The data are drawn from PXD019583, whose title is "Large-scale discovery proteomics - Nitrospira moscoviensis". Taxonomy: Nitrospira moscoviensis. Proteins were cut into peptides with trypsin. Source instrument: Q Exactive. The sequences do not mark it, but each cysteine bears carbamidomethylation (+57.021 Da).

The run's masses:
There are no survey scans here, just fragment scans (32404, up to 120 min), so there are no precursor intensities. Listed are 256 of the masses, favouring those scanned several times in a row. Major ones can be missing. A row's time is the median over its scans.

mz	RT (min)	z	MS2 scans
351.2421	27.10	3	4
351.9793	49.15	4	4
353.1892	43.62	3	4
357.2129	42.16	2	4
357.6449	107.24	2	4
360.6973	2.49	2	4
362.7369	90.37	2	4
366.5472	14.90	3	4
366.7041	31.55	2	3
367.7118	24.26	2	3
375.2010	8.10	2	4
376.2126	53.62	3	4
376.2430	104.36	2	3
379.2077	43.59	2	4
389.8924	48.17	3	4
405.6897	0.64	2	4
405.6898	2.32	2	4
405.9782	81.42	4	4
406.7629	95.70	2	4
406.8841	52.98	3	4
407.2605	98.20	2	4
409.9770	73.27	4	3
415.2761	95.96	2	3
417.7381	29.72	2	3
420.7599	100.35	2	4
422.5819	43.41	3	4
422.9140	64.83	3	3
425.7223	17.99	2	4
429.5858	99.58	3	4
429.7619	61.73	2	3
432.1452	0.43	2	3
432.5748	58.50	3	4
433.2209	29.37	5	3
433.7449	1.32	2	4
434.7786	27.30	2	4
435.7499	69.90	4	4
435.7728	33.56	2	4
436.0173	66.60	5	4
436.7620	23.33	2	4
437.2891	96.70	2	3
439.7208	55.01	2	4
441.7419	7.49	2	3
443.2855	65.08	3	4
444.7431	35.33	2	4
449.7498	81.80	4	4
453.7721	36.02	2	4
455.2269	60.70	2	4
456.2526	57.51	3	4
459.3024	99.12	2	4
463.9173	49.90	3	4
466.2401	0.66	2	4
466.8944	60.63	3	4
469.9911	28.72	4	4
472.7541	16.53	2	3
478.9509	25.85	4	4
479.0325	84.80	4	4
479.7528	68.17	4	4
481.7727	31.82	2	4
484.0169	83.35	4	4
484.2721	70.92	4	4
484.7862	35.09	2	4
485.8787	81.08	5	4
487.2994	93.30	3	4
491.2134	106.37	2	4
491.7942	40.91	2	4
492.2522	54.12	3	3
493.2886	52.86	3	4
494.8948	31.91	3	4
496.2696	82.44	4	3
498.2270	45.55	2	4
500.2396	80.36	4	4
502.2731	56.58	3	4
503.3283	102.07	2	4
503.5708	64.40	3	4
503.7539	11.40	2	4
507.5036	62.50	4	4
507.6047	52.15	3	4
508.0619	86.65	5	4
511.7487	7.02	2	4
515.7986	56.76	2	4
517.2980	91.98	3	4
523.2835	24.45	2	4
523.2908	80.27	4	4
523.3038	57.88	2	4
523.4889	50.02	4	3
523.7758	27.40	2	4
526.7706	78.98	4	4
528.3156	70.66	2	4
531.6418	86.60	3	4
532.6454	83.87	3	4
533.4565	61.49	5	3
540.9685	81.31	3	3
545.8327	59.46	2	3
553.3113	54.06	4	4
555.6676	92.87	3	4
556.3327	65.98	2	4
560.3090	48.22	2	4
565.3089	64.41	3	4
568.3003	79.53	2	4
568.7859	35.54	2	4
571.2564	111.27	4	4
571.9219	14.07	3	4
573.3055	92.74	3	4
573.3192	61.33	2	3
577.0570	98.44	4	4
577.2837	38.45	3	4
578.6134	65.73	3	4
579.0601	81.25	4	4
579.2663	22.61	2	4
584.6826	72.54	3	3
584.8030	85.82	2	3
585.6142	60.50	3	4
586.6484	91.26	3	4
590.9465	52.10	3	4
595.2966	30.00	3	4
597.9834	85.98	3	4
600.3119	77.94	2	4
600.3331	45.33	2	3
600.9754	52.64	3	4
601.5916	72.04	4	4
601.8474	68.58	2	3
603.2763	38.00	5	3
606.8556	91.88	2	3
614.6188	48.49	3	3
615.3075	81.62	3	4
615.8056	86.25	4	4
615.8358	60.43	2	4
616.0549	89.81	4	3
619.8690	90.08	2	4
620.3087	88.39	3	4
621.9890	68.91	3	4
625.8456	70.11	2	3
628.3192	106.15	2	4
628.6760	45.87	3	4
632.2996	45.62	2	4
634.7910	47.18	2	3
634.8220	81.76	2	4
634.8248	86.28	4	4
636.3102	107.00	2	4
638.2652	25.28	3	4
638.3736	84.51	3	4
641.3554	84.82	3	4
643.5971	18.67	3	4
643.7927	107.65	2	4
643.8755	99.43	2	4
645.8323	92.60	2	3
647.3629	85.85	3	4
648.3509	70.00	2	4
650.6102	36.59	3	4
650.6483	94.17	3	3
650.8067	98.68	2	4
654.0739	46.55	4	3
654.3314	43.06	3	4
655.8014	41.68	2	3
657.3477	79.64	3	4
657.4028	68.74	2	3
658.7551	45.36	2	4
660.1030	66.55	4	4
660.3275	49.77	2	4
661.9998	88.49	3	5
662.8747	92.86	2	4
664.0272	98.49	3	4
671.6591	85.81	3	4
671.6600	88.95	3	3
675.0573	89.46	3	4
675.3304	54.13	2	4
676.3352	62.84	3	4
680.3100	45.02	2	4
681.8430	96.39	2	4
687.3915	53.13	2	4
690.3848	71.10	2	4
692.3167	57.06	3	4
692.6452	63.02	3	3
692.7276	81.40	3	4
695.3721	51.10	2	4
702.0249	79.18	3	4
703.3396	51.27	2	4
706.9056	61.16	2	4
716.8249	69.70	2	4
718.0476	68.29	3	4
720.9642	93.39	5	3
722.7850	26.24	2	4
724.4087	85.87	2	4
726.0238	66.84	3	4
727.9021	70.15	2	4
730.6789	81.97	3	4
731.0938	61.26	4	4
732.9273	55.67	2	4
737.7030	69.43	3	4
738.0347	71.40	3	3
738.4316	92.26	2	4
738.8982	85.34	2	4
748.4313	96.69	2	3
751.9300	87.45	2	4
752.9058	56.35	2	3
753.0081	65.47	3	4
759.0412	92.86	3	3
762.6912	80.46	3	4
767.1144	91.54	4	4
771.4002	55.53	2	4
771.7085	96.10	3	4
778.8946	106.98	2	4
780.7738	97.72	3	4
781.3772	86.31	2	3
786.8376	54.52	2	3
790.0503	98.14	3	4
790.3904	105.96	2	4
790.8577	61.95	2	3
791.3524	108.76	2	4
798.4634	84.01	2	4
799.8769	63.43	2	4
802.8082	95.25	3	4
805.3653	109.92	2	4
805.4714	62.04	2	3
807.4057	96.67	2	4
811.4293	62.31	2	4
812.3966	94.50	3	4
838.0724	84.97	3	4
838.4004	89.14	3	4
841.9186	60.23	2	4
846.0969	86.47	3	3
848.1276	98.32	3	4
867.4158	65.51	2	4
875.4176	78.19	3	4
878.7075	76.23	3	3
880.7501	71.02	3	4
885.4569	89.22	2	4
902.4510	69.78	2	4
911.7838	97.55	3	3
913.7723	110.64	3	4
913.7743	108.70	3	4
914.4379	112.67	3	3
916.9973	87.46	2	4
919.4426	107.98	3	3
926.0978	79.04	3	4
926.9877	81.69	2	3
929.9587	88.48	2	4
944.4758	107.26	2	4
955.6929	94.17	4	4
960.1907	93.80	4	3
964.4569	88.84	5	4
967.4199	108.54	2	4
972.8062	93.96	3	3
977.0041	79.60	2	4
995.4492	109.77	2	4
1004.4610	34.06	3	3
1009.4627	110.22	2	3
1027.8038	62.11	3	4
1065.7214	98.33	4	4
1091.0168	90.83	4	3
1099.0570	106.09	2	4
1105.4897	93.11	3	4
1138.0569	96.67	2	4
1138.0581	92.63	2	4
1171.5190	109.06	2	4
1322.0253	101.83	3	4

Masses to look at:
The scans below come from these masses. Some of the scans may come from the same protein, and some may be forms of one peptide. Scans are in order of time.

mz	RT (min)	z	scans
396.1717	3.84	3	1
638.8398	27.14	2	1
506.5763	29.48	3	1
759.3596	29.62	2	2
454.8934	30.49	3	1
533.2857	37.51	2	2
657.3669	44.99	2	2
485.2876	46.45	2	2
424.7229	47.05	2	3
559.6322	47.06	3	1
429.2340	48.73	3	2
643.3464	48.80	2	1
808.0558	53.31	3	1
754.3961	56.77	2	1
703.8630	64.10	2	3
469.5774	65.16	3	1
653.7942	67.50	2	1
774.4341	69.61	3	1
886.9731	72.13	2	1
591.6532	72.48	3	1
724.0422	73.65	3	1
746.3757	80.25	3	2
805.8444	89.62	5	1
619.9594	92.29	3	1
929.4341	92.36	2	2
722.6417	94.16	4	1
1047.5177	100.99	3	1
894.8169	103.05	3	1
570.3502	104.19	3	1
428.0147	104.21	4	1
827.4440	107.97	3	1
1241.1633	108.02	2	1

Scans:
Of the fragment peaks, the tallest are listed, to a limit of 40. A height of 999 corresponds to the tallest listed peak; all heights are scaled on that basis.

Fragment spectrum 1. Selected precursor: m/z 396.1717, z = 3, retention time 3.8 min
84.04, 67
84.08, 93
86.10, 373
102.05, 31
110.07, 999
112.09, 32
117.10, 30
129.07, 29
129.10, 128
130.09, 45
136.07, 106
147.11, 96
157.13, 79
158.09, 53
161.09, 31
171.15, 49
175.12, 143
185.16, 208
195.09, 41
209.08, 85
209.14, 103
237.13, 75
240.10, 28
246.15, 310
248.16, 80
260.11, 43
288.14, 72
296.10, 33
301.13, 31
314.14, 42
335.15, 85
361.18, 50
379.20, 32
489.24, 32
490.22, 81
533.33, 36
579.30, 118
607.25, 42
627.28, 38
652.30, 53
Fragment assignments: [(84.04, "E-18 immonium"), (102.05, "E immonium"), (110.07, "H immonium"), (112.09, "R-17 immonium"), (136.07, "Y immonium"), (158.09, "y1-17"), (175.12, "y1"), (209.14, "a2"), (237.13, "b2"), (246.15, "y2"), (260.11, "internal-VC"), (301.13, "internal-YH"), (314.14, "y5(2+)"), (361.18, "y3"), (490.22, "y4"), (627.28, "y5")]
Best match: HVCYHEDAR
Posterior probability: 0.99
Close rivals: -
From: Exodeoxyribonuclease III (xthA, A0A0K2GJN9)

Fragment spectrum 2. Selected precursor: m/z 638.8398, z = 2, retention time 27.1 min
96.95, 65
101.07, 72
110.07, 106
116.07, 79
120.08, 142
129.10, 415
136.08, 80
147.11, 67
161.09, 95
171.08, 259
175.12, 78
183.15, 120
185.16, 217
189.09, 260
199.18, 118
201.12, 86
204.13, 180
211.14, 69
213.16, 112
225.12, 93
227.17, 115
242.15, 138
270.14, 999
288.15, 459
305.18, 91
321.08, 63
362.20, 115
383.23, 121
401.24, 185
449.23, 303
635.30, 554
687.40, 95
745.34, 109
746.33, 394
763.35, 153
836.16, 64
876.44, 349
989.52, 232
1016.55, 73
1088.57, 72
Fragment assignments: [(101.07, "Q immonium"), (129.10, "y1-18"), (147.11, "y1"), (161.09, "a2"), (171.08, "b2-18"), (185.16, "internal-VL-28"), (189.09, "b2"), (199.18, "internal-LL-28"), (201.12, "internal-TV"), (204.13, "y2"), (213.16, "internal-VL"), (227.17, "internal-LL"), (242.15, "internal-LQ"), (270.14, "b3-18"), (288.15, "b3"), (305.18, "y3"), (362.20, "y4"), (383.23, "b4-18"), (401.24, "b4"), (449.23, "y5"), (635.30, "y7"), (745.34, "y8-18"), (746.33, "y8-17"), (763.35, "y8"), (876.44, "y9"), (989.52, "y10"), (1088.57, "y11")]
Best match: STVLLQGESGTGK
Posterior probability: 0.99
Close rivals: -
From: Acetoacetate metabolism regulatory protein AtoC (atoC, A0A0K2G9H9)

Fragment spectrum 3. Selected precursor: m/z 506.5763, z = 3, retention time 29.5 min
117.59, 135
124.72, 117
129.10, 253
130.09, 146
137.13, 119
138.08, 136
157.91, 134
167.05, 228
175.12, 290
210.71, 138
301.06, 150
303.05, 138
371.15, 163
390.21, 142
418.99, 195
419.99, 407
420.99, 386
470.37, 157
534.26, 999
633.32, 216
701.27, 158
Fragment assignments: [(175.12, "y1"), (371.15, "b4"), (390.21, "y3"), (534.26, "y5"), (701.27, "b8")]
Best match: SPGESGADIAVGSSQR
Posterior probability: 0.90
Close rivals: -
From: Glycine dehydrogenase (decarboxylating) (gcvP, A0A0K2G6R6)

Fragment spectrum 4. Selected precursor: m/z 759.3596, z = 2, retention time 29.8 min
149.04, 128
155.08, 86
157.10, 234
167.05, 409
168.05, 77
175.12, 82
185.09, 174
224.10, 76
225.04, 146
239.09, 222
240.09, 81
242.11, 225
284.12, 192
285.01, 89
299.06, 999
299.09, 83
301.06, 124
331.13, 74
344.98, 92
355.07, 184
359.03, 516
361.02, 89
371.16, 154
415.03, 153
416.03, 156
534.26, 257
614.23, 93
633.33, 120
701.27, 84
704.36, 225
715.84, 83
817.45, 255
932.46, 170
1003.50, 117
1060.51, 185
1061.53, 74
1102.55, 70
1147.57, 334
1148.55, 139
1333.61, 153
Same neutral mass as scan 3, at another charge and at about the same time. Recurring here: that scan's b4, b8, y1 and y5.
Fragment assignments: [(157.10, "a2"), (175.12, "y1"), (185.09, "b2"), (224.10, "b3-18"), (242.11, "b3"), (284.12, "internal-PGE"), (371.16, "b4"), (534.26, "y5"), (633.33, "y6"), (701.27, "b8"), (704.36, "y7"), (715.84, "y15(2+)"), (817.45, "y8"), (932.46, "y9"), (1003.50, "y10"), (1147.57, "y12")]
Best match: SPGESGADIAVGSSQR
Posterior probability: 0.99
Close rivals: -
From: Glycine dehydrogenase (decarboxylating) (gcvP, A0A0K2G6R6)

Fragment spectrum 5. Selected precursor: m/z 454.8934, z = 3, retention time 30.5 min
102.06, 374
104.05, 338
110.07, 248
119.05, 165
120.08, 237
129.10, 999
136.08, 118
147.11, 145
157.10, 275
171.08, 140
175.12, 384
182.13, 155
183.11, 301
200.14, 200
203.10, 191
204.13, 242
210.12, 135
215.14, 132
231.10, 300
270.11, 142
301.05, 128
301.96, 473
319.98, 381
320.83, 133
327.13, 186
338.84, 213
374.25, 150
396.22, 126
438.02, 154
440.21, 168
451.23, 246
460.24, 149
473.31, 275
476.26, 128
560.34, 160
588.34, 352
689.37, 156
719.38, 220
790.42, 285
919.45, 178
Fragment assignments: [(102.06, "a1"), (104.05, "M immonium"), (175.12, "y1"), (270.11, "b3-18"), (327.13, "b4-18"), (374.25, "y3"), (451.23, "y8-18(2+)"), (460.24, "y8(2+)"), (473.31, "y4"), (588.34, "y5"), (719.38, "y6"), (790.42, "y7"), (919.45, "y8")]
Best match: ESAGVEAMDVAKR
Posterior probability: 0.99
Close rivals: -
From: Glycine dehydrogenase (decarboxylating) (gcvP, A0A0K2G6R6)

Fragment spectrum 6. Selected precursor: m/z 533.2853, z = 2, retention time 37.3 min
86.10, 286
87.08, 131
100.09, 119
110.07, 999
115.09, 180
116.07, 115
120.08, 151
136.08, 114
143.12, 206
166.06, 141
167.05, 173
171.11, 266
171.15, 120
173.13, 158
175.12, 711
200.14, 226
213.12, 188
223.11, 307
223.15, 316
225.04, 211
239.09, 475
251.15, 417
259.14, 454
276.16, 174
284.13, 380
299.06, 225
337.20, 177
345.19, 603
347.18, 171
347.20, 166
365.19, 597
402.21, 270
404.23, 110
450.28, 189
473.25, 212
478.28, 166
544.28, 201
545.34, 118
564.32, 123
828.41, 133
Fragment assignments: [(86.10, "L/I immonium"), (136.08, "Y immonium"), (175.12, "y1"), (223.11, "a2"), (545.34, "y5")]
Best match: SYNGVAVLSR
Posterior probability: 0.60
Close rivals: -
From: Exodeoxyribonuclease III (xthA, A0A0K2GJN9), if the peptide is right

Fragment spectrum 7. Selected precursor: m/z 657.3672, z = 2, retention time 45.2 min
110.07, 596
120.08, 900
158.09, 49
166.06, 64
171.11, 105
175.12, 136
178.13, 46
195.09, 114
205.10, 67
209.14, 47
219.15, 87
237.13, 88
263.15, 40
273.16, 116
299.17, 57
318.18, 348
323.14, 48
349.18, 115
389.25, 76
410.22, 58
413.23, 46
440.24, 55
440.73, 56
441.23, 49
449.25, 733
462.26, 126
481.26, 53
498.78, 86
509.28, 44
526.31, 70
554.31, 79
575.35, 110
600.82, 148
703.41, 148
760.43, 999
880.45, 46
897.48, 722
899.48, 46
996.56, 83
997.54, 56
Fragment assignments: [(158.09, "y1-17"), (175.12, "y1"), (440.24, "b8-18(2+)"), (440.73, "b8-17(2+)"), (449.25, "b8(2+)"), (880.45, "b8-17"), (897.48, "b8")]
Best match: RVGIVADWLER
Posterior probability: 0.35
Close rivals: GIRDRAVLEER - 0.10
More than one peptide fits the precursor and some of the fragments.
From: Exodeoxyribonuclease III (xthA, A0A0K2GJN9), if the peptide is right

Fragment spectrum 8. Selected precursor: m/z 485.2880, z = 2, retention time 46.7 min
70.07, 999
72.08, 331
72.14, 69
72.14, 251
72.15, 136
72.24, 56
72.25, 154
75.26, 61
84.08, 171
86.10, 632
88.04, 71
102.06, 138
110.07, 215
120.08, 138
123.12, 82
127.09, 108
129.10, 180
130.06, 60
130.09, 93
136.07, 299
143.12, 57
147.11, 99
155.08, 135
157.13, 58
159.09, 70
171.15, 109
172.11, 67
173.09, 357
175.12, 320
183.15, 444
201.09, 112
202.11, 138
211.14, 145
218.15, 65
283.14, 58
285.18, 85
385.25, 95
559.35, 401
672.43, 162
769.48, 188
Fragment assignments: [(70.07, "P immonium"), (86.10, "L/I immonium"), (102.06, "E immonium"), (173.09, "a2"), (175.12, "y1"), (183.15, "internal-PL-28"), (201.09, "b2"), (211.14, "internal-PL"), (385.25, "y7(2+)"), (559.35, "y5"), (672.43, "y6"), (769.48, "y7")]
Best match: AEPLGLTIR
Posterior probability: 0.99
Close rivals: -
From: Glycine dehydrogenase (decarboxylating) (gcvP, A0A0K2G6R6)

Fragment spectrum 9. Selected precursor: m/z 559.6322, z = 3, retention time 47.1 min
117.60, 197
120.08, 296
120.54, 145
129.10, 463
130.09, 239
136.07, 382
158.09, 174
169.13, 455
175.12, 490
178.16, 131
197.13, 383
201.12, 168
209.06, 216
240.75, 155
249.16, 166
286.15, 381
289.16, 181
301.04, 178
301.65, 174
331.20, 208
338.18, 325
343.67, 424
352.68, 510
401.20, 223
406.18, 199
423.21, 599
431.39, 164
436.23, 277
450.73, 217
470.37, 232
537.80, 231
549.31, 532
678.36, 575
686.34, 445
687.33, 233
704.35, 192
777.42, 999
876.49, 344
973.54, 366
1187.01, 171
Fragment assignments: [(120.08, "F immonium"), (158.09, "y1-17"), (169.13, "internal-PV-28"), (175.12, "y1"), (197.13, "internal-PV"), (286.15, "b2"), (289.16, "y2"), (343.67, "b6-18(2+)"), (352.68, "b6(2+)"), (401.20, "b7(2+)"), (406.18, "b3-17"), (423.21, "b3"), (436.23, "y3"), (450.73, "b8(2+)"), (549.31, "y4"), (678.36, "y5"), (686.34, "b6-18"), (687.33, "b6-17"), (704.35, "b6"), (777.42, "y6"), (876.49, "y7"), (973.54, "y8")]
Best match: ERHPPSPVVELFNR
Posterior probability: 0.99
Close rivals: -
From: SGNH hydrolase-type esterase domain-containing protein (NITMOv2_0347, A0A0K2G773)

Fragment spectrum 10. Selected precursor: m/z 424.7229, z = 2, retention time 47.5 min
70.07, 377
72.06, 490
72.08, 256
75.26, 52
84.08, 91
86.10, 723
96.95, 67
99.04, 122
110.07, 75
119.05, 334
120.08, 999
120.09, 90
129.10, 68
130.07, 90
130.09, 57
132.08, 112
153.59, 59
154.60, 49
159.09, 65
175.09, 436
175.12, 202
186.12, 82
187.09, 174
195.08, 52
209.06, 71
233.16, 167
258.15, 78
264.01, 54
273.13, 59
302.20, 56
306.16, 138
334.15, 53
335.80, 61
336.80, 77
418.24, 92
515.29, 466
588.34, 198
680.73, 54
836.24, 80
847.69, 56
Fragment assignments: [(70.07, "P immonium"), (72.08, "V immonium"), (120.08, "F immonium"), (159.09, "W immonium"), (175.12, "y1"), (258.15, "y5(2+)"), (306.16, "a2"), (334.15, "b2"), (418.24, "y4"), (515.29, "y5")]
Best match: FWPSVGR
Posterior probability: 0.95
Close rivals: -
From: Glycine dehydrogenase (decarboxylating) (gcvP, A0A0K2G6R6)

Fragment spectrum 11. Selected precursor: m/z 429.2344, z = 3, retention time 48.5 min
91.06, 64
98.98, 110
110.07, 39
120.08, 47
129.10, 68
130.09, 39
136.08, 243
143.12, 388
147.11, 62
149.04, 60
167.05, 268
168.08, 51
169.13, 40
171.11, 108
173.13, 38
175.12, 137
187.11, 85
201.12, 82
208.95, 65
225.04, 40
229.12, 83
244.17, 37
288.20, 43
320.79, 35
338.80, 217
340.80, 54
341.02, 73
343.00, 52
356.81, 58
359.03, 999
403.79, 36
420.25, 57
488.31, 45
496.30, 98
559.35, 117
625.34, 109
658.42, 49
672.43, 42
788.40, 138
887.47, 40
Fragment assignments: [(110.07, "H immonium"), (136.08, "Y immonium"), (143.12, "a2"), (171.11, "b2"), (175.12, "y1"), (288.20, "y2"), (496.30, "y4"), (625.34, "y5"), (788.40, "y6"), (887.47, "y7")]
Best match: AVLDVYEAHIR
Posterior probability: 0.99
Close rivals: -
From: SGNH hydrolase-type esterase domain-containing protein (NITMOv2_0347, A0A0K2G773)

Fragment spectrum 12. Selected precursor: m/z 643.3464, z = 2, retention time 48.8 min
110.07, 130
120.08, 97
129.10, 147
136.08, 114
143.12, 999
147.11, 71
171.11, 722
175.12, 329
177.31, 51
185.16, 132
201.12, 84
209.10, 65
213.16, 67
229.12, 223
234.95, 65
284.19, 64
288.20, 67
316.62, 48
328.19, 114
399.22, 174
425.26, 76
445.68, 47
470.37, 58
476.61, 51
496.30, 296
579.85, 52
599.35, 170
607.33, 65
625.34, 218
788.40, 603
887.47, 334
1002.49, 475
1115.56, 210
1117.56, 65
Same neutral mass as scan 11, at another charge and at about the same time. The peaks in common include scan 11's b2, y1, y2, y4, y5, y6 and y7.
Fragment assignments: [(110.07, "H immonium"), (136.08, "Y immonium"), (143.12, "a2"), (171.11, "b2"), (175.12, "y1"), (185.16, "internal-VL-28"), (201.12, "internal-LD-28"), (209.10, "internal-AH"), (213.16, "internal-VL"), (229.12, "internal-LD"), (284.19, "b3"), (288.20, "y2"), (328.19, "internal-VLD"), (399.22, "b4"), (425.26, "y3"), (496.30, "y4"), (607.33, "y5-18"), (625.34, "y5"), (788.40, "y6"), (887.47, "y7"), (1002.49, "y8"), (1115.56, "y9")]
Best match: AVLDVYEAHIR
Posterior probability: 0.99
Close rivals: -
From: SGNH hydrolase-type esterase domain-containing protein (NITMOv2_0347, A0A0K2G773)

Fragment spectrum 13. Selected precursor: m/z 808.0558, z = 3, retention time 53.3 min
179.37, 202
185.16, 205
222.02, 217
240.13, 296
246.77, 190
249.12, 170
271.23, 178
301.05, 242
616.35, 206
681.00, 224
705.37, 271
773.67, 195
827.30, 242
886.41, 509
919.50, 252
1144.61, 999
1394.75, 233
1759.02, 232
Fragment assignments: [(240.13, "b2-18"), (705.37, "y6"), (886.41, "y15(2+)"), (919.50, "y8"), (1144.61, "y10")]
Best match: KEFFVSQDCHPQTIAVMQTR
Posterior probability: 0.60
Close rivals: -
From: Glycine dehydrogenase (decarboxylating) (gcvP, A0A0K2G6R6), if the peptide is right

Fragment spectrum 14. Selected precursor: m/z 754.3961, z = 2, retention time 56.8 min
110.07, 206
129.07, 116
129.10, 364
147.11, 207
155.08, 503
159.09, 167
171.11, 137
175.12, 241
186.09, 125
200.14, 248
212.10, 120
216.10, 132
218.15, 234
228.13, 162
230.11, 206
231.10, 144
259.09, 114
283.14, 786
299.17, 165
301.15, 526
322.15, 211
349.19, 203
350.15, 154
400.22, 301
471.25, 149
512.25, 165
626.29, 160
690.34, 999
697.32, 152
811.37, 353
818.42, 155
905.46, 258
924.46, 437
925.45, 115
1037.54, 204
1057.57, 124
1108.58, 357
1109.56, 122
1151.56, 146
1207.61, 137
Fragment assignments: [(129.10, "y1-18"), (147.11, "y1"), (155.08, "b2-18"), (171.11, "internal-VA"), (186.09, "internal-NA"), (200.14, "y2-18"), (212.10, "internal-TQ-18"), (218.15, "y2"), (228.13, "internal-QV"), (230.11, "internal-TQ"), (283.14, "b3-18"), (299.17, "internal-QVA"), (301.15, "b3"), (349.19, "y3"), (400.22, "b4"), (471.25, "b5"), (512.25, "y4"), (626.29, "y5"), (697.32, "y6"), (811.37, "y7"), (924.46, "y8"), (1037.54, "y9"), (1108.58, "y10")]
Best match: ATQVAILNANYMAK
Posterior probability: 0.99
Close rivals: -
From: Glycine dehydrogenase (decarboxylating) (gcvP, A0A0K2G6R6)

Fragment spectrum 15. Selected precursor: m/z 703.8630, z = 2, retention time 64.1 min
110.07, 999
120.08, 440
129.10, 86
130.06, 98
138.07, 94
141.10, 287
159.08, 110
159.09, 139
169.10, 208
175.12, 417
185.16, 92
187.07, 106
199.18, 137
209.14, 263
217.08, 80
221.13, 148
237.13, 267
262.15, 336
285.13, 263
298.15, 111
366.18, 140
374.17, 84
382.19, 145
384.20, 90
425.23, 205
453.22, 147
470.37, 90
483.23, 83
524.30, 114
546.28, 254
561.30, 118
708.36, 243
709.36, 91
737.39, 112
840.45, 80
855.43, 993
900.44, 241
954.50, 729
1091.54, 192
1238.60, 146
Fragment assignments: [(110.07, "H immonium"), (120.08, "F immonium"), (141.10, "a2"), (169.10, "b2"), (175.12, "y1"), (209.14, "internal-HV-28"), (217.08, "internal-SE"), (237.13, "internal-HV"), (285.13, "internal-FH"), (298.15, "b3-18"), (374.17, "y3-17"), (382.19, "internal-PFH"), (425.23, "a4"), (453.22, "b4"), (546.28, "y9(2+)"), (561.30, "y5"), (708.36, "y6"), (855.43, "y7"), (954.50, "y8"), (1091.54, "y9")]
Best match: APFHVFFAVSER
Posterior probability: 0.99
Close rivals: -
From: Putative Ribonuclease inhibitor Barstar (Modular protein) (NITMOv2_4609, A0A0K2GJ65)

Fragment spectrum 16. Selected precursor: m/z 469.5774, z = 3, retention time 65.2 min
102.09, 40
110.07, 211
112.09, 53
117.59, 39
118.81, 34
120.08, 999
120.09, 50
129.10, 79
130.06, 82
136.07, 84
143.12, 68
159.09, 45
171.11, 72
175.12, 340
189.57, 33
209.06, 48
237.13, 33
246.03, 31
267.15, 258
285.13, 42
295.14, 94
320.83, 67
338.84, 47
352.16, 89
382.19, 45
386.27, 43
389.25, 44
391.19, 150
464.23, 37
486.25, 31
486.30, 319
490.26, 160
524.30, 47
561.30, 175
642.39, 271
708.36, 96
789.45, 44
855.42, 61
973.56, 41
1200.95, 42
The same neutral mass as scan 15, at another charge. The peaks in common include scan 15's y1, y5 and y6.
Fragment assignments: [(110.07, "H immonium"), (112.09, "R-17 immonium"), (120.08, "F immonium"), (143.12, "internal-AV-28"), (171.11, "internal-AV"), (175.12, "y1"), (237.13, "internal-HV"), (267.15, "internal-FF-28"), (285.13, "internal-FH"), (295.14, "internal-FF"), (382.19, "internal-PFH"), (391.19, "y3"), (490.26, "y4"), (561.30, "y5"), (708.36, "y6")]
Best match: APFHVFFAVSER
Posterior probability: 0.90
Close rivals: -
From: Putative Ribonuclease inhibitor Barstar (Modular protein) (NITMOv2_4609, A0A0K2GJ65)

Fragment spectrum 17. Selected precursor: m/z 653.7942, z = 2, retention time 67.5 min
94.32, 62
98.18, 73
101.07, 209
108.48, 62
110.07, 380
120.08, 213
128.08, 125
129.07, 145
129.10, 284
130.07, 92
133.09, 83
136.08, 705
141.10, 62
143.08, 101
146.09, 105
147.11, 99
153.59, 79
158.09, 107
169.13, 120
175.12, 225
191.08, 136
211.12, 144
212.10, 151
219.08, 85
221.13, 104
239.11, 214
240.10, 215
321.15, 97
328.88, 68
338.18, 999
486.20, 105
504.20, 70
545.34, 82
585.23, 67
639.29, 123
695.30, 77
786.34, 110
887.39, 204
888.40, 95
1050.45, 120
Fragment assignments: [(101.07, "a1"), (120.08, "F immonium"), (136.08, "Y immonium"), (158.09, "y1-17"), (175.12, "y1"), (239.11, "b2-18"), (240.10, "b2-17"), (321.15, "y2-17"), (338.18, "y2"), (504.20, "b4-17"), (639.29, "y4"), (786.34, "y5"), (887.39, "y6"), (1050.45, "y7")]
Best match: QQYTFWDYR
Posterior probability: 0.99
Close rivals: -
From: Exodeoxyribonuclease III (xthA, A0A0K2GJN9)

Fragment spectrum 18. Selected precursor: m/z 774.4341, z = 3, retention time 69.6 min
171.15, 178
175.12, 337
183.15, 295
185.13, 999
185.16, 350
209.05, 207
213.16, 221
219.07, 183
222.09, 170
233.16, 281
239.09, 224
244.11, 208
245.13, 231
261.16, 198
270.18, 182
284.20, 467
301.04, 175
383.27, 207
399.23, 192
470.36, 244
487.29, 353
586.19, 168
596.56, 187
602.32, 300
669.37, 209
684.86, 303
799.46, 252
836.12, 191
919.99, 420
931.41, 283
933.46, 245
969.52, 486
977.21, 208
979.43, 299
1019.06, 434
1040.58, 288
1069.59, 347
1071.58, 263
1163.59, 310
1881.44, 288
Fragment assignments: none
Best match: unassigned

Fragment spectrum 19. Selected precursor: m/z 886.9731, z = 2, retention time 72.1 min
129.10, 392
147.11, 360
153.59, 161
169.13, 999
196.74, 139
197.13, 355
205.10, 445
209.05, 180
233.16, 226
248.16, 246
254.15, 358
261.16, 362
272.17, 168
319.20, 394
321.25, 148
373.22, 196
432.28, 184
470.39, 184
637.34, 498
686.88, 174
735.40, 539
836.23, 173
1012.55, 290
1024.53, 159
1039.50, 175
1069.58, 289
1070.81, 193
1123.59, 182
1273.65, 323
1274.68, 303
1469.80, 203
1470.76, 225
Fragment assignments: [(129.10, "y1-18"), (147.11, "y1"), (169.13, "internal-VP-28"), (197.13, "internal-VP"), (205.10, "b2"), (233.16, "internal-FL-28"), (248.16, "y2"), (254.15, "internal-GVP"), (261.16, "internal-FL"), (319.20, "y3"), (432.28, "y4"), (637.34, "y13(2+)"), (686.88, "y14(2+)"), (735.40, "y15(2+)"), (1012.55, "y10"), (1069.58, "y11"), (1273.65, "y13"), (1469.80, "y15")]
Best match: FGVPVGFGGPHAAFLATK
Posterior probability: 0.99
Close rivals: -
From: Glycine dehydrogenase (decarboxylating) (gcvP, A0A0K2G6R6)

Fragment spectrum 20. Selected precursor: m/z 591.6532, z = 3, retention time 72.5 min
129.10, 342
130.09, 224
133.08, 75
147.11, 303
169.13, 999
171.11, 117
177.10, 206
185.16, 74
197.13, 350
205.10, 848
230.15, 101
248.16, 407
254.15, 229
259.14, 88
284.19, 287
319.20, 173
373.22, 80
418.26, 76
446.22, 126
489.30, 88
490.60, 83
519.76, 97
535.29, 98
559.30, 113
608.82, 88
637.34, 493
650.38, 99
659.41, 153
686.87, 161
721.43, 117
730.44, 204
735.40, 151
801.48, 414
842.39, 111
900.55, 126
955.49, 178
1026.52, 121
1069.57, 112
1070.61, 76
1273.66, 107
The same neutral mass as scan 19, at another charge and at about the same time. The peaks in common include that scan's y1, y2, y3, y11, y13, y13(2+), y14(2+) and y15(2+).
Fragment assignments: [(129.10, "y1-18"), (130.09, "y1-17"), (147.11, "y1"), (169.13, "internal-VP-28"), (177.10, "a2"), (197.13, "internal-VP"), (205.10, "b2"), (230.15, "y2-18"), (248.16, "y2"), (254.15, "internal-GVP"), (319.20, "y3"), (490.60, "y15(3+)"), (535.29, "y11(2+)"), (608.82, "y12(2+)"), (637.34, "y13(2+)"), (650.38, "y6"), (686.87, "y14(2+)"), (721.43, "y7"), (735.40, "y15(2+)"), (1069.57, "y11"), (1273.66, "y13")]
Best match: FGVPVGFGGPHAAFLATK
Posterior probability: 0.99
Close rivals: -
From: Glycine dehydrogenase (decarboxylating) (gcvP, A0A0K2G6R6)

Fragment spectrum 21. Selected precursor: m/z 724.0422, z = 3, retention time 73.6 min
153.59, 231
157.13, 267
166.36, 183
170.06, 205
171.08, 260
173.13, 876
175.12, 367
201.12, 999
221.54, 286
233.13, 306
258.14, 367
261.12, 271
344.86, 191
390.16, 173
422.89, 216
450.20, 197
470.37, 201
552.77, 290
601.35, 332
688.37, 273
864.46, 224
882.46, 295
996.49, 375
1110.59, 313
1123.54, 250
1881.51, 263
Fragment assignments: [(173.13, "a2"), (175.12, "y1"), (201.12, "b2"), (233.13, "internal-PY-28"), (261.12, "internal-PY"), (601.35, "y5"), (688.37, "y6"), (864.46, "y8-18"), (882.46, "y8"), (996.49, "y9")]
Best match: TVLPYEQDIINGHSPVMVR with an M+2 precursor
Posterior probability: 0.90
Close rivals: -
From: SGNH hydrolase-type esterase domain-containing protein (NITMOv2_0347, A0A0K2G773)

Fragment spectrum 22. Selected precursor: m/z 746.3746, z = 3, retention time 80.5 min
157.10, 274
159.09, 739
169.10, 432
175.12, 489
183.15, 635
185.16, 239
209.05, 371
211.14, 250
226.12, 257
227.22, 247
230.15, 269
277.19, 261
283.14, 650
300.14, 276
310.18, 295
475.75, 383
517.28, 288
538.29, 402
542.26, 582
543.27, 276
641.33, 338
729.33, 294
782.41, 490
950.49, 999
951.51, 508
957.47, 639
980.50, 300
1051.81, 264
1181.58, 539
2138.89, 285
Fragment assignments: [(157.10, "internal-VG"), (159.09, "W immonium"), (169.10, "internal-PA"), (183.15, "internal-PL-28"), (211.14, "internal-PL"), (230.15, "b2"), (300.14, "internal-PAM"), (310.18, "y2"), (475.75, "y8(2+)"), (542.26, "internal-PAMLE"), (641.33, "internal-PAMLEV"), (729.33, "b6-18"), (782.41, "y6"), (950.49, "y8"), (957.47, "b8"), (1181.58, "y11")]
Best match: TKDEWSPLVGSSPAMLEVYK
Posterior probability: 0.90
Close rivals: -
From: Acetoacetate metabolism regulatory protein AtoC (atoC, A0A0K2G9H9)

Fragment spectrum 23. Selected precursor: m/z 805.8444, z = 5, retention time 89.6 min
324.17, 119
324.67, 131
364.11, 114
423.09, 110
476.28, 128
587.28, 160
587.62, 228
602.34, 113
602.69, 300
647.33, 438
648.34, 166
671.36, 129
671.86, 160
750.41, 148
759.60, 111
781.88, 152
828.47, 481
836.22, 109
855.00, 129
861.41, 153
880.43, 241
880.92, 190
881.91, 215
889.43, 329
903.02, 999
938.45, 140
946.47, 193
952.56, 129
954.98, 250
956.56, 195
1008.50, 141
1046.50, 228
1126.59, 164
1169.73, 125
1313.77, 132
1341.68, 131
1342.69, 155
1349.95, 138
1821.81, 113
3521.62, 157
Fragment assignments: [(602.34, "y19(3+)"), (828.47, "y8"), (889.43, "b16-18(2+)"), (903.02, "y19(2+)"), (946.47, "b17-17(2+)"), (952.56, "y20(2+)"), (954.98, "b17(2+)"), (956.56, "y9")]
Best match: QNVHTHLQHATAPWSSLLVVPPGATAAALVKPPAGFALR with an M+1 precursor
Posterior probability: 0.60
Close rivals: -
From: Putative Ribonuclease inhibitor Barstar (Modular protein) (NITMOv2_4609, A0A0K2GJ65), if the peptide is right

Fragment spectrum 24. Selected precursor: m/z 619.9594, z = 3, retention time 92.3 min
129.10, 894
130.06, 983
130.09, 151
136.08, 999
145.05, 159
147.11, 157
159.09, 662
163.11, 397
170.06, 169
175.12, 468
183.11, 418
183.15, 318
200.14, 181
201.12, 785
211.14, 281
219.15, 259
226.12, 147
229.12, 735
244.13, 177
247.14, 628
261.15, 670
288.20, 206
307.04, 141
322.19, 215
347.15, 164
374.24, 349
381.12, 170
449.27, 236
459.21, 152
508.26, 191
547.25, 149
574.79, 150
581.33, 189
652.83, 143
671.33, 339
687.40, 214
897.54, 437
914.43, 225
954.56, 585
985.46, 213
Fragment assignments: [(136.08, "Y immonium"), (159.09, "W immonium"), (175.12, "y1"), (322.19, "y2"), (508.26, "y3"), (547.25, "b5"), (671.33, "y4"), (914.43, "y6"), (985.46, "y7")]
Best match: WTTASPTQAGWYWFR
Posterior probability: 0.99
Close rivals: -
From: Uncharacterized protein (NITMOv2_1924, A0A0K2GBL6)

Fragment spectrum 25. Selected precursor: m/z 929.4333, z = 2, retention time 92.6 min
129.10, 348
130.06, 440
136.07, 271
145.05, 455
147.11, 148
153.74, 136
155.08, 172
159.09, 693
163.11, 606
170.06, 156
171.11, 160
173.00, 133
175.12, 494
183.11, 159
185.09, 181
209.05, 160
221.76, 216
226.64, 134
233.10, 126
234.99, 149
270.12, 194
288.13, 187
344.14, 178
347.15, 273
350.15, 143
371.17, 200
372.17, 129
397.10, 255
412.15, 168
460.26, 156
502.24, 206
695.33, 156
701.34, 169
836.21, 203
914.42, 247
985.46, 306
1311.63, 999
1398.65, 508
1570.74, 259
The same neutral mass as scan 24, at another charge and at about the same time. The peaks in common include that scan's y1, y6 and y7.
Fragment assignments: [(136.07, "Y immonium"), (159.09, "W immonium"), (175.12, "y1"), (185.09, "internal-SP"), (270.12, "b2-18"), (288.13, "b2"), (350.15, "internal-WY"), (371.17, "b3-18"), (914.42, "y6"), (985.46, "y7"), (1311.63, "y10"), (1398.65, "y11"), (1570.74, "y13")]
Best match: WTTASPTQAGWYWFR
Posterior probability: 0.90
Close rivals: -
From: Uncharacterized protein (NITMOv2_1924, A0A0K2GBL6)

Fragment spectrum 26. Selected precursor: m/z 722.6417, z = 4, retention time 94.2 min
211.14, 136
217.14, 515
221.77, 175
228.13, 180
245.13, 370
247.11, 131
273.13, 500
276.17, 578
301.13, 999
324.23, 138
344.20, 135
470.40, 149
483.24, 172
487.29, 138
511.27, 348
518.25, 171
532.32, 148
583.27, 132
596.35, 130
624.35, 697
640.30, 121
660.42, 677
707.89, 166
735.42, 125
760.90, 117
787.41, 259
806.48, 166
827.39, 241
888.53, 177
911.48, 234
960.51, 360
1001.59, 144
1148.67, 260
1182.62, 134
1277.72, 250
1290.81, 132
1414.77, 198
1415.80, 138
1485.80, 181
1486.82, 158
Fragment assignments: [(211.14, "internal-PI"), (273.13, "a2"), (301.13, "b2"), (324.23, "internal-PIL"), (487.29, "internal-YPIL"), (511.27, "b4"), (596.35, "a5"), (624.35, "b5"), (660.42, "y5"), (707.89, "y11(2+)"), (787.41, "b6"), (888.53, "y7"), (1148.67, "y9"), (1277.72, "y10"), (1414.77, "y11"), (1485.80, "y12")]
Best match: HYPILYTGTSGLVAHEFILDLRPFK
Posterior probability: 0.90
Close rivals: -
From: Glycine dehydrogenase (decarboxylating) (gcvP, A0A0K2G6R6)

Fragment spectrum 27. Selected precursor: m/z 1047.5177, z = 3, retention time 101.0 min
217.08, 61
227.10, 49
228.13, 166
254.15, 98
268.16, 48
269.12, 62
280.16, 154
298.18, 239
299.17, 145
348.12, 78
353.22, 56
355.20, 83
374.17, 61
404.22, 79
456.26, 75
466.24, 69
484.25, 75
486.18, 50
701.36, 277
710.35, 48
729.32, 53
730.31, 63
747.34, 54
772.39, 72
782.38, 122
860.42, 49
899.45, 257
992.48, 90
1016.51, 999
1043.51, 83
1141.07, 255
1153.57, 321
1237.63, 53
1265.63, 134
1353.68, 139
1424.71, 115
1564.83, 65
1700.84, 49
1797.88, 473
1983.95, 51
Fragment assignments: [(217.08, "internal-SE"), (227.10, "internal-PE"), (228.13, "b2"), (280.16, "internal-PVT-18"), (298.18, "internal-PVT"), (299.17, "b3"), (348.12, "internal-SEM"), (374.17, "internal-EML"), (404.22, "y3"), (484.25, "internal-PVTW"), (701.36, "y6"), (710.35, "internal-PVTWPE"), (729.32, "b7-18"), (730.31, "b7-17"), (747.34, "b7"), (772.39, "y7"), (860.42, "b8"), (899.45, "y16(2+)"), (992.48, "y17(2+)"), (1016.51, "y9"), (1141.07, "y20(2+)"), (1153.57, "y10"), (1353.68, "y12"), (1424.71, "y13"), (1700.84, "y15"), (1797.88, "y16"), (1983.95, "y17")]
Best match: LNATSEMLPVTWPEFASLHPFAPAEQTR
Posterior probability: 0.99
Close rivals: -
From: Glycine dehydrogenase (decarboxylating) (gcvP, A0A0K2G6R6)

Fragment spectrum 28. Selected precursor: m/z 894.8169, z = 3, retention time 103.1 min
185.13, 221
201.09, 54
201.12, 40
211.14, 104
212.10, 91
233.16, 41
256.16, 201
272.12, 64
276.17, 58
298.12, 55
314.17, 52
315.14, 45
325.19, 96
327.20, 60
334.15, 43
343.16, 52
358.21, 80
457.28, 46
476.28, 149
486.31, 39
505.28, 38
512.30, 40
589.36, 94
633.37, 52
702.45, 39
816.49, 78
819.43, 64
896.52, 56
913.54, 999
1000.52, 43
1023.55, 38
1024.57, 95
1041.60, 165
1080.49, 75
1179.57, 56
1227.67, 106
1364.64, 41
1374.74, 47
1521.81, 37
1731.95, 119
Fragment assignments: [(185.13, "b2"), (201.09, "internal-AE"), (201.12, "internal-LS"), (211.14, "internal-PL"), (212.10, "internal-PN"), (256.16, "b3"), (272.12, "internal-AAE"), (276.17, "y2"), (315.14, "internal-WQ"), (325.19, "internal-PNL"), (327.20, "b4"), (334.15, "internal-FW"), (358.21, "internal-PLF"), (457.28, "y8(2+)"), (476.28, "y4"), (486.31, "internal-FKPL"), (505.28, "internal-PLFF"), (512.30, "y9-18(2+)"), (589.36, "y5"), (702.45, "y6"), (816.49, "y7"), (896.52, "y8-17"), (913.54, "y8"), (1023.55, "y17-18(2+)"), (1024.57, "y9-17"), (1041.60, "y9"), (1227.67, "y10"), (1374.74, "y11"), (1521.81, "y12"), (1731.95, "y14")]
Best match: ALAAEYGFKPLFFWQPNLLSLTR
Posterior probability: 0.99
Close rivals: -
From: SGNH hydrolase-type esterase domain-containing protein (NITMOv2_0347, A0A0K2G773)

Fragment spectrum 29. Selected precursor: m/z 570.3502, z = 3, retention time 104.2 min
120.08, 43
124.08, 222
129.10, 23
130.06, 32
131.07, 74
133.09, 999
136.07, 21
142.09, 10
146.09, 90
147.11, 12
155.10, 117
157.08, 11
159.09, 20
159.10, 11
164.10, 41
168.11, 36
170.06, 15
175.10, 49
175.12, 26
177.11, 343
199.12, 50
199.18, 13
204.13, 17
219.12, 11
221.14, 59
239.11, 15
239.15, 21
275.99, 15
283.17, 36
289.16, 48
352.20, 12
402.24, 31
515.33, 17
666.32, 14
Fragment assignments: [(129.10, "y1-18"), (147.11, "y1"), (283.17, "b5-17(2+)")]
Best match: LNVVRITLPSLAERK
Posterior probability: 0.60
Close rivals: -
From: Acetoacetate metabolism regulatory protein AtoC (atoC, A0A0K2G9H9), if the peptide is right

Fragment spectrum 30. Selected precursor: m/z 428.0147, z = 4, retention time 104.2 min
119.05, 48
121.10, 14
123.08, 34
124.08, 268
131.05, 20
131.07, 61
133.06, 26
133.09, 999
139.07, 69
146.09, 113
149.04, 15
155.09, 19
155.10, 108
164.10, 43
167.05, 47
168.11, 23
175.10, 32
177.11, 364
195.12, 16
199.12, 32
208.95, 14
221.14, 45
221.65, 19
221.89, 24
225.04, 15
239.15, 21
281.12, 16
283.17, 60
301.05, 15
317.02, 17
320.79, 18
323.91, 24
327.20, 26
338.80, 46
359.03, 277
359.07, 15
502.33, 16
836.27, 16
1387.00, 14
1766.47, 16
Fragment assignments: [(283.17, "b5-17(2+)"), (327.20, "b3")]
Best match: LNVVRITLPSLAERK
Posterior probability: 0.60
Close rivals: -
From: Acetoacetate metabolism regulatory protein AtoC (atoC, A0A0K2G9H9), if the peptide is right

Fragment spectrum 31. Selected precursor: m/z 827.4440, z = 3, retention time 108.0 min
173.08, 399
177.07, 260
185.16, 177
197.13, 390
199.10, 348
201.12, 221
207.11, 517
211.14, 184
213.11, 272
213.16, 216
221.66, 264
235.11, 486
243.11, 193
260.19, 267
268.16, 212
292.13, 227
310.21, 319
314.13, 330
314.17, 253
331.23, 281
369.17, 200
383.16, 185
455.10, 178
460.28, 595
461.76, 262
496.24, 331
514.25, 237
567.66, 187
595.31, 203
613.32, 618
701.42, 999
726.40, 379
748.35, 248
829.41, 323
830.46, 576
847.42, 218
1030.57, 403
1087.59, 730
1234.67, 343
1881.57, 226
Fragment assignments: [(185.16, "internal-IV-28"), (201.12, "internal-SI"), (207.11, "a2"), (213.16, "internal-IV"), (235.11, "b2"), (260.19, "y2"), (292.13, "internal-FGS"), (314.13, "internal-PDT"), (314.17, "internal-AIE"), (331.23, "y3"), (460.28, "y4"), (514.25, "internal-PDTSI"), (613.32, "internal-PDTSIV"), (701.42, "y7"), (748.35, "b7"), (829.41, "b8-18"), (830.46, "y8"), (847.42, "b8"), (1030.57, "y10"), (1087.59, "y11"), (1234.67, "y12")]
Best match: FSPDTSIVLLTAFGSLEGAIEAIK with an M+1 precursor
Posterior probability: 0.90
Close rivals: -
From: Acetoacetate metabolism regulatory protein AtoC (atoC, A0A0K2G9H9)

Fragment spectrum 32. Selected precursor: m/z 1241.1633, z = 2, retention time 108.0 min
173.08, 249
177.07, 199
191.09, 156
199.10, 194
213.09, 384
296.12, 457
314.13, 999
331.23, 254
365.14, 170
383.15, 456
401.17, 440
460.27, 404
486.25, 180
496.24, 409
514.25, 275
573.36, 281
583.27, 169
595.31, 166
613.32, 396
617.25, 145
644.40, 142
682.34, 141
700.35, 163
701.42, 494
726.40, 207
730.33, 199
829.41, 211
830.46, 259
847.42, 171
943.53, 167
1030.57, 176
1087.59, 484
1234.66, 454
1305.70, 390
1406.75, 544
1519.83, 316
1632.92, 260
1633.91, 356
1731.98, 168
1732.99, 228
Fragment assignments: [(213.09, "internal-PD"), (296.12, "internal-PDT-18"), (314.13, "internal-PDT"), (331.23, "y3"), (401.17, "internal-SPDT"), (460.27, "y4"), (514.25, "internal-PDTSI"), (573.36, "y5"), (613.32, "internal-PDTSIV"), (617.25, "b6-18"), (644.40, "y6"), (701.42, "y7"), (730.33, "b7-18"), (829.41, "b8-18"), (830.46, "y8"), (847.42, "b8"), (1030.57, "y10"), (1087.59, "y11"), (1234.66, "y12"), (1305.70, "y13"), (1406.75, "y14"), (1519.83, "y15"), (1632.92, "y16"), (1633.91, "y16 isotope"), (1731.98, "y17"), (1732.99, "y17 isotope")]
Best match: FSPDTSIVLLTAFGSLEGAIEAIK with an M+2 precursor
Posterior probability: 0.99
Close rivals: -
From: Acetoacetate metabolism regulatory protein AtoC (atoC, A0A0K2G9H9)

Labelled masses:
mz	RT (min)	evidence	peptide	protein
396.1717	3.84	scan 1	HVCYHEDAR	xthA
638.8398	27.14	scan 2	STVLLQGESGTGK	atoC
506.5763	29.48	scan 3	SPGESGADIAVGSSQR	gcvP
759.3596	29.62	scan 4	SPGESGADIAVGSSQR	gcvP
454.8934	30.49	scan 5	ESAGVEAMDVAKR	gcvP
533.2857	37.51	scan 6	SYNGVAVLSR (uncertain)	xthA, if the peptide is right
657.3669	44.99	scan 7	RVGIVADWLER (only a guess)	xthA, if the peptide is right
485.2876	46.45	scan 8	AEPLGLTIR	gcvP
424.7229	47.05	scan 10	FWPSVGR	gcvP
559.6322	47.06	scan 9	ERHPPSPVVELFNR	SGNH hydrolase-type esterase domain-containing protein (A0A0K2G773)
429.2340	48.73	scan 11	AVLDVYEAHIR	SGNH hydrolase-type esterase domain-containing protein (A0A0K2G773)
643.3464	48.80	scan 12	AVLDVYEAHIR	SGNH hydrolase-type esterase domain-containing protein (A0A0K2G773)
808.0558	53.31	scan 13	KEFFVSQDCHPQTIAVMQTR (uncertain)	gcvP, if the peptide is right
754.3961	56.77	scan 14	ATQVAILNANYMAK	gcvP
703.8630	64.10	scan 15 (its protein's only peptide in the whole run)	APFHVFFAVSER	Putative Ribonuclease inhibitor Barstar (Modular protein) (A0A0K2GJ65) (rests on one peptide)
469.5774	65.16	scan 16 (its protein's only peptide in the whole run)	APFHVFFAVSER	Putative Ribonuclease inhibitor Barstar (Modular protein) (A0A0K2GJ65) (rests on one peptide)
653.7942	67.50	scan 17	QQYTFWDYR	xthA
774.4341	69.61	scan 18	unassigned	-
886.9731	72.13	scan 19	FGVPVGFGGPHAAFLATK	gcvP
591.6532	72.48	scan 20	FGVPVGFGGPHAAFLATK	gcvP
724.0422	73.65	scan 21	TVLPYEQDIINGHSPVMVR with an M+2 precursor	SGNH hydrolase-type esterase domain-containing protein (A0A0K2G773)
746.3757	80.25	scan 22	TKDEWSPLVGSSPAMLEVYK	atoC
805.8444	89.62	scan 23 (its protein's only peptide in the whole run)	QNVHTHLQHATAPWSSLLVVPPGATAAALVKPPAGFALR with an M+1 precursor (uncertain)	Putative Ribonuclease inhibitor Barstar (Modular protein) (A0A0K2GJ65), if the peptide is right (rests on one peptide)
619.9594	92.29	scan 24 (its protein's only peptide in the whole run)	WTTASPTQAGWYWFR	Uncharacterized protein (A0A0K2GBL6) (rests on one peptide)
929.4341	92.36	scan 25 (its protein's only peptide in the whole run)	WTTASPTQAGWYWFR	Uncharacterized protein (A0A0K2GBL6) (rests on one peptide)
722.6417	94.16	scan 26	HYPILYTGTSGLVAHEFILDLRPFK	gcvP
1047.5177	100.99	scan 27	LNATSEMLPVTWPEFASLHPFAPAEQTR	gcvP
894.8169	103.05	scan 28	ALAAEYGFKPLFFWQPNLLSLTR	SGNH hydrolase-type esterase domain-containing protein (A0A0K2G773)
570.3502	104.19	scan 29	LNVVRITLPSLAERK (uncertain)	atoC, if the peptide is right
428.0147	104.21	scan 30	LNVVRITLPSLAERK (uncertain)	atoC, if the peptide is right
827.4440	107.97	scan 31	FSPDTSIVLLTAFGSLEGAIEAIK with an M+1 precursor	atoC
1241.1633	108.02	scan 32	FSPDTSIVLLTAFGSLEGAIEAIK with an M+2 precursor	atoC

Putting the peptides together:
- Scans 1 and 17: 2 peptides of Exodeoxyribonuclease III (xthA, A0A0K2GJN9). These scans cover residues 165-173 and 196-204 of its 257 residues. Scans 6 and 7 may belong here too.
- Scans 2, 22, 31 and 32: 3 peptides of Acetoacetate metabolism regulatory protein AtoC (atoC, A0A0K2G9H9). These scans cover residues 72-95, 137-156 and 166-178 of its 467 residues. Scans 29 and 30 may belong here too.
- Scans 3, 4, 5, 8, 10, 14, 19, 20, 26 and 27: 8 peptides of Glycine dehydrogenase (decarboxylating) (gcvP, A0A0K2G6R6). These scans cover residues 192-200, 259-292, 518-545, 782-795, 800-837 and 934-940 of its 962 residues. Scan 13 may belong here too.
- Scans 9, 11, 12, 21 and 28: 4 peptides of SGNH hydrolase-type esterase domain-containing protein (NITMOv2_0347, A0A0K2G773). These scans cover residues 215-228, 266-276 and 280-321 of its 397 residues.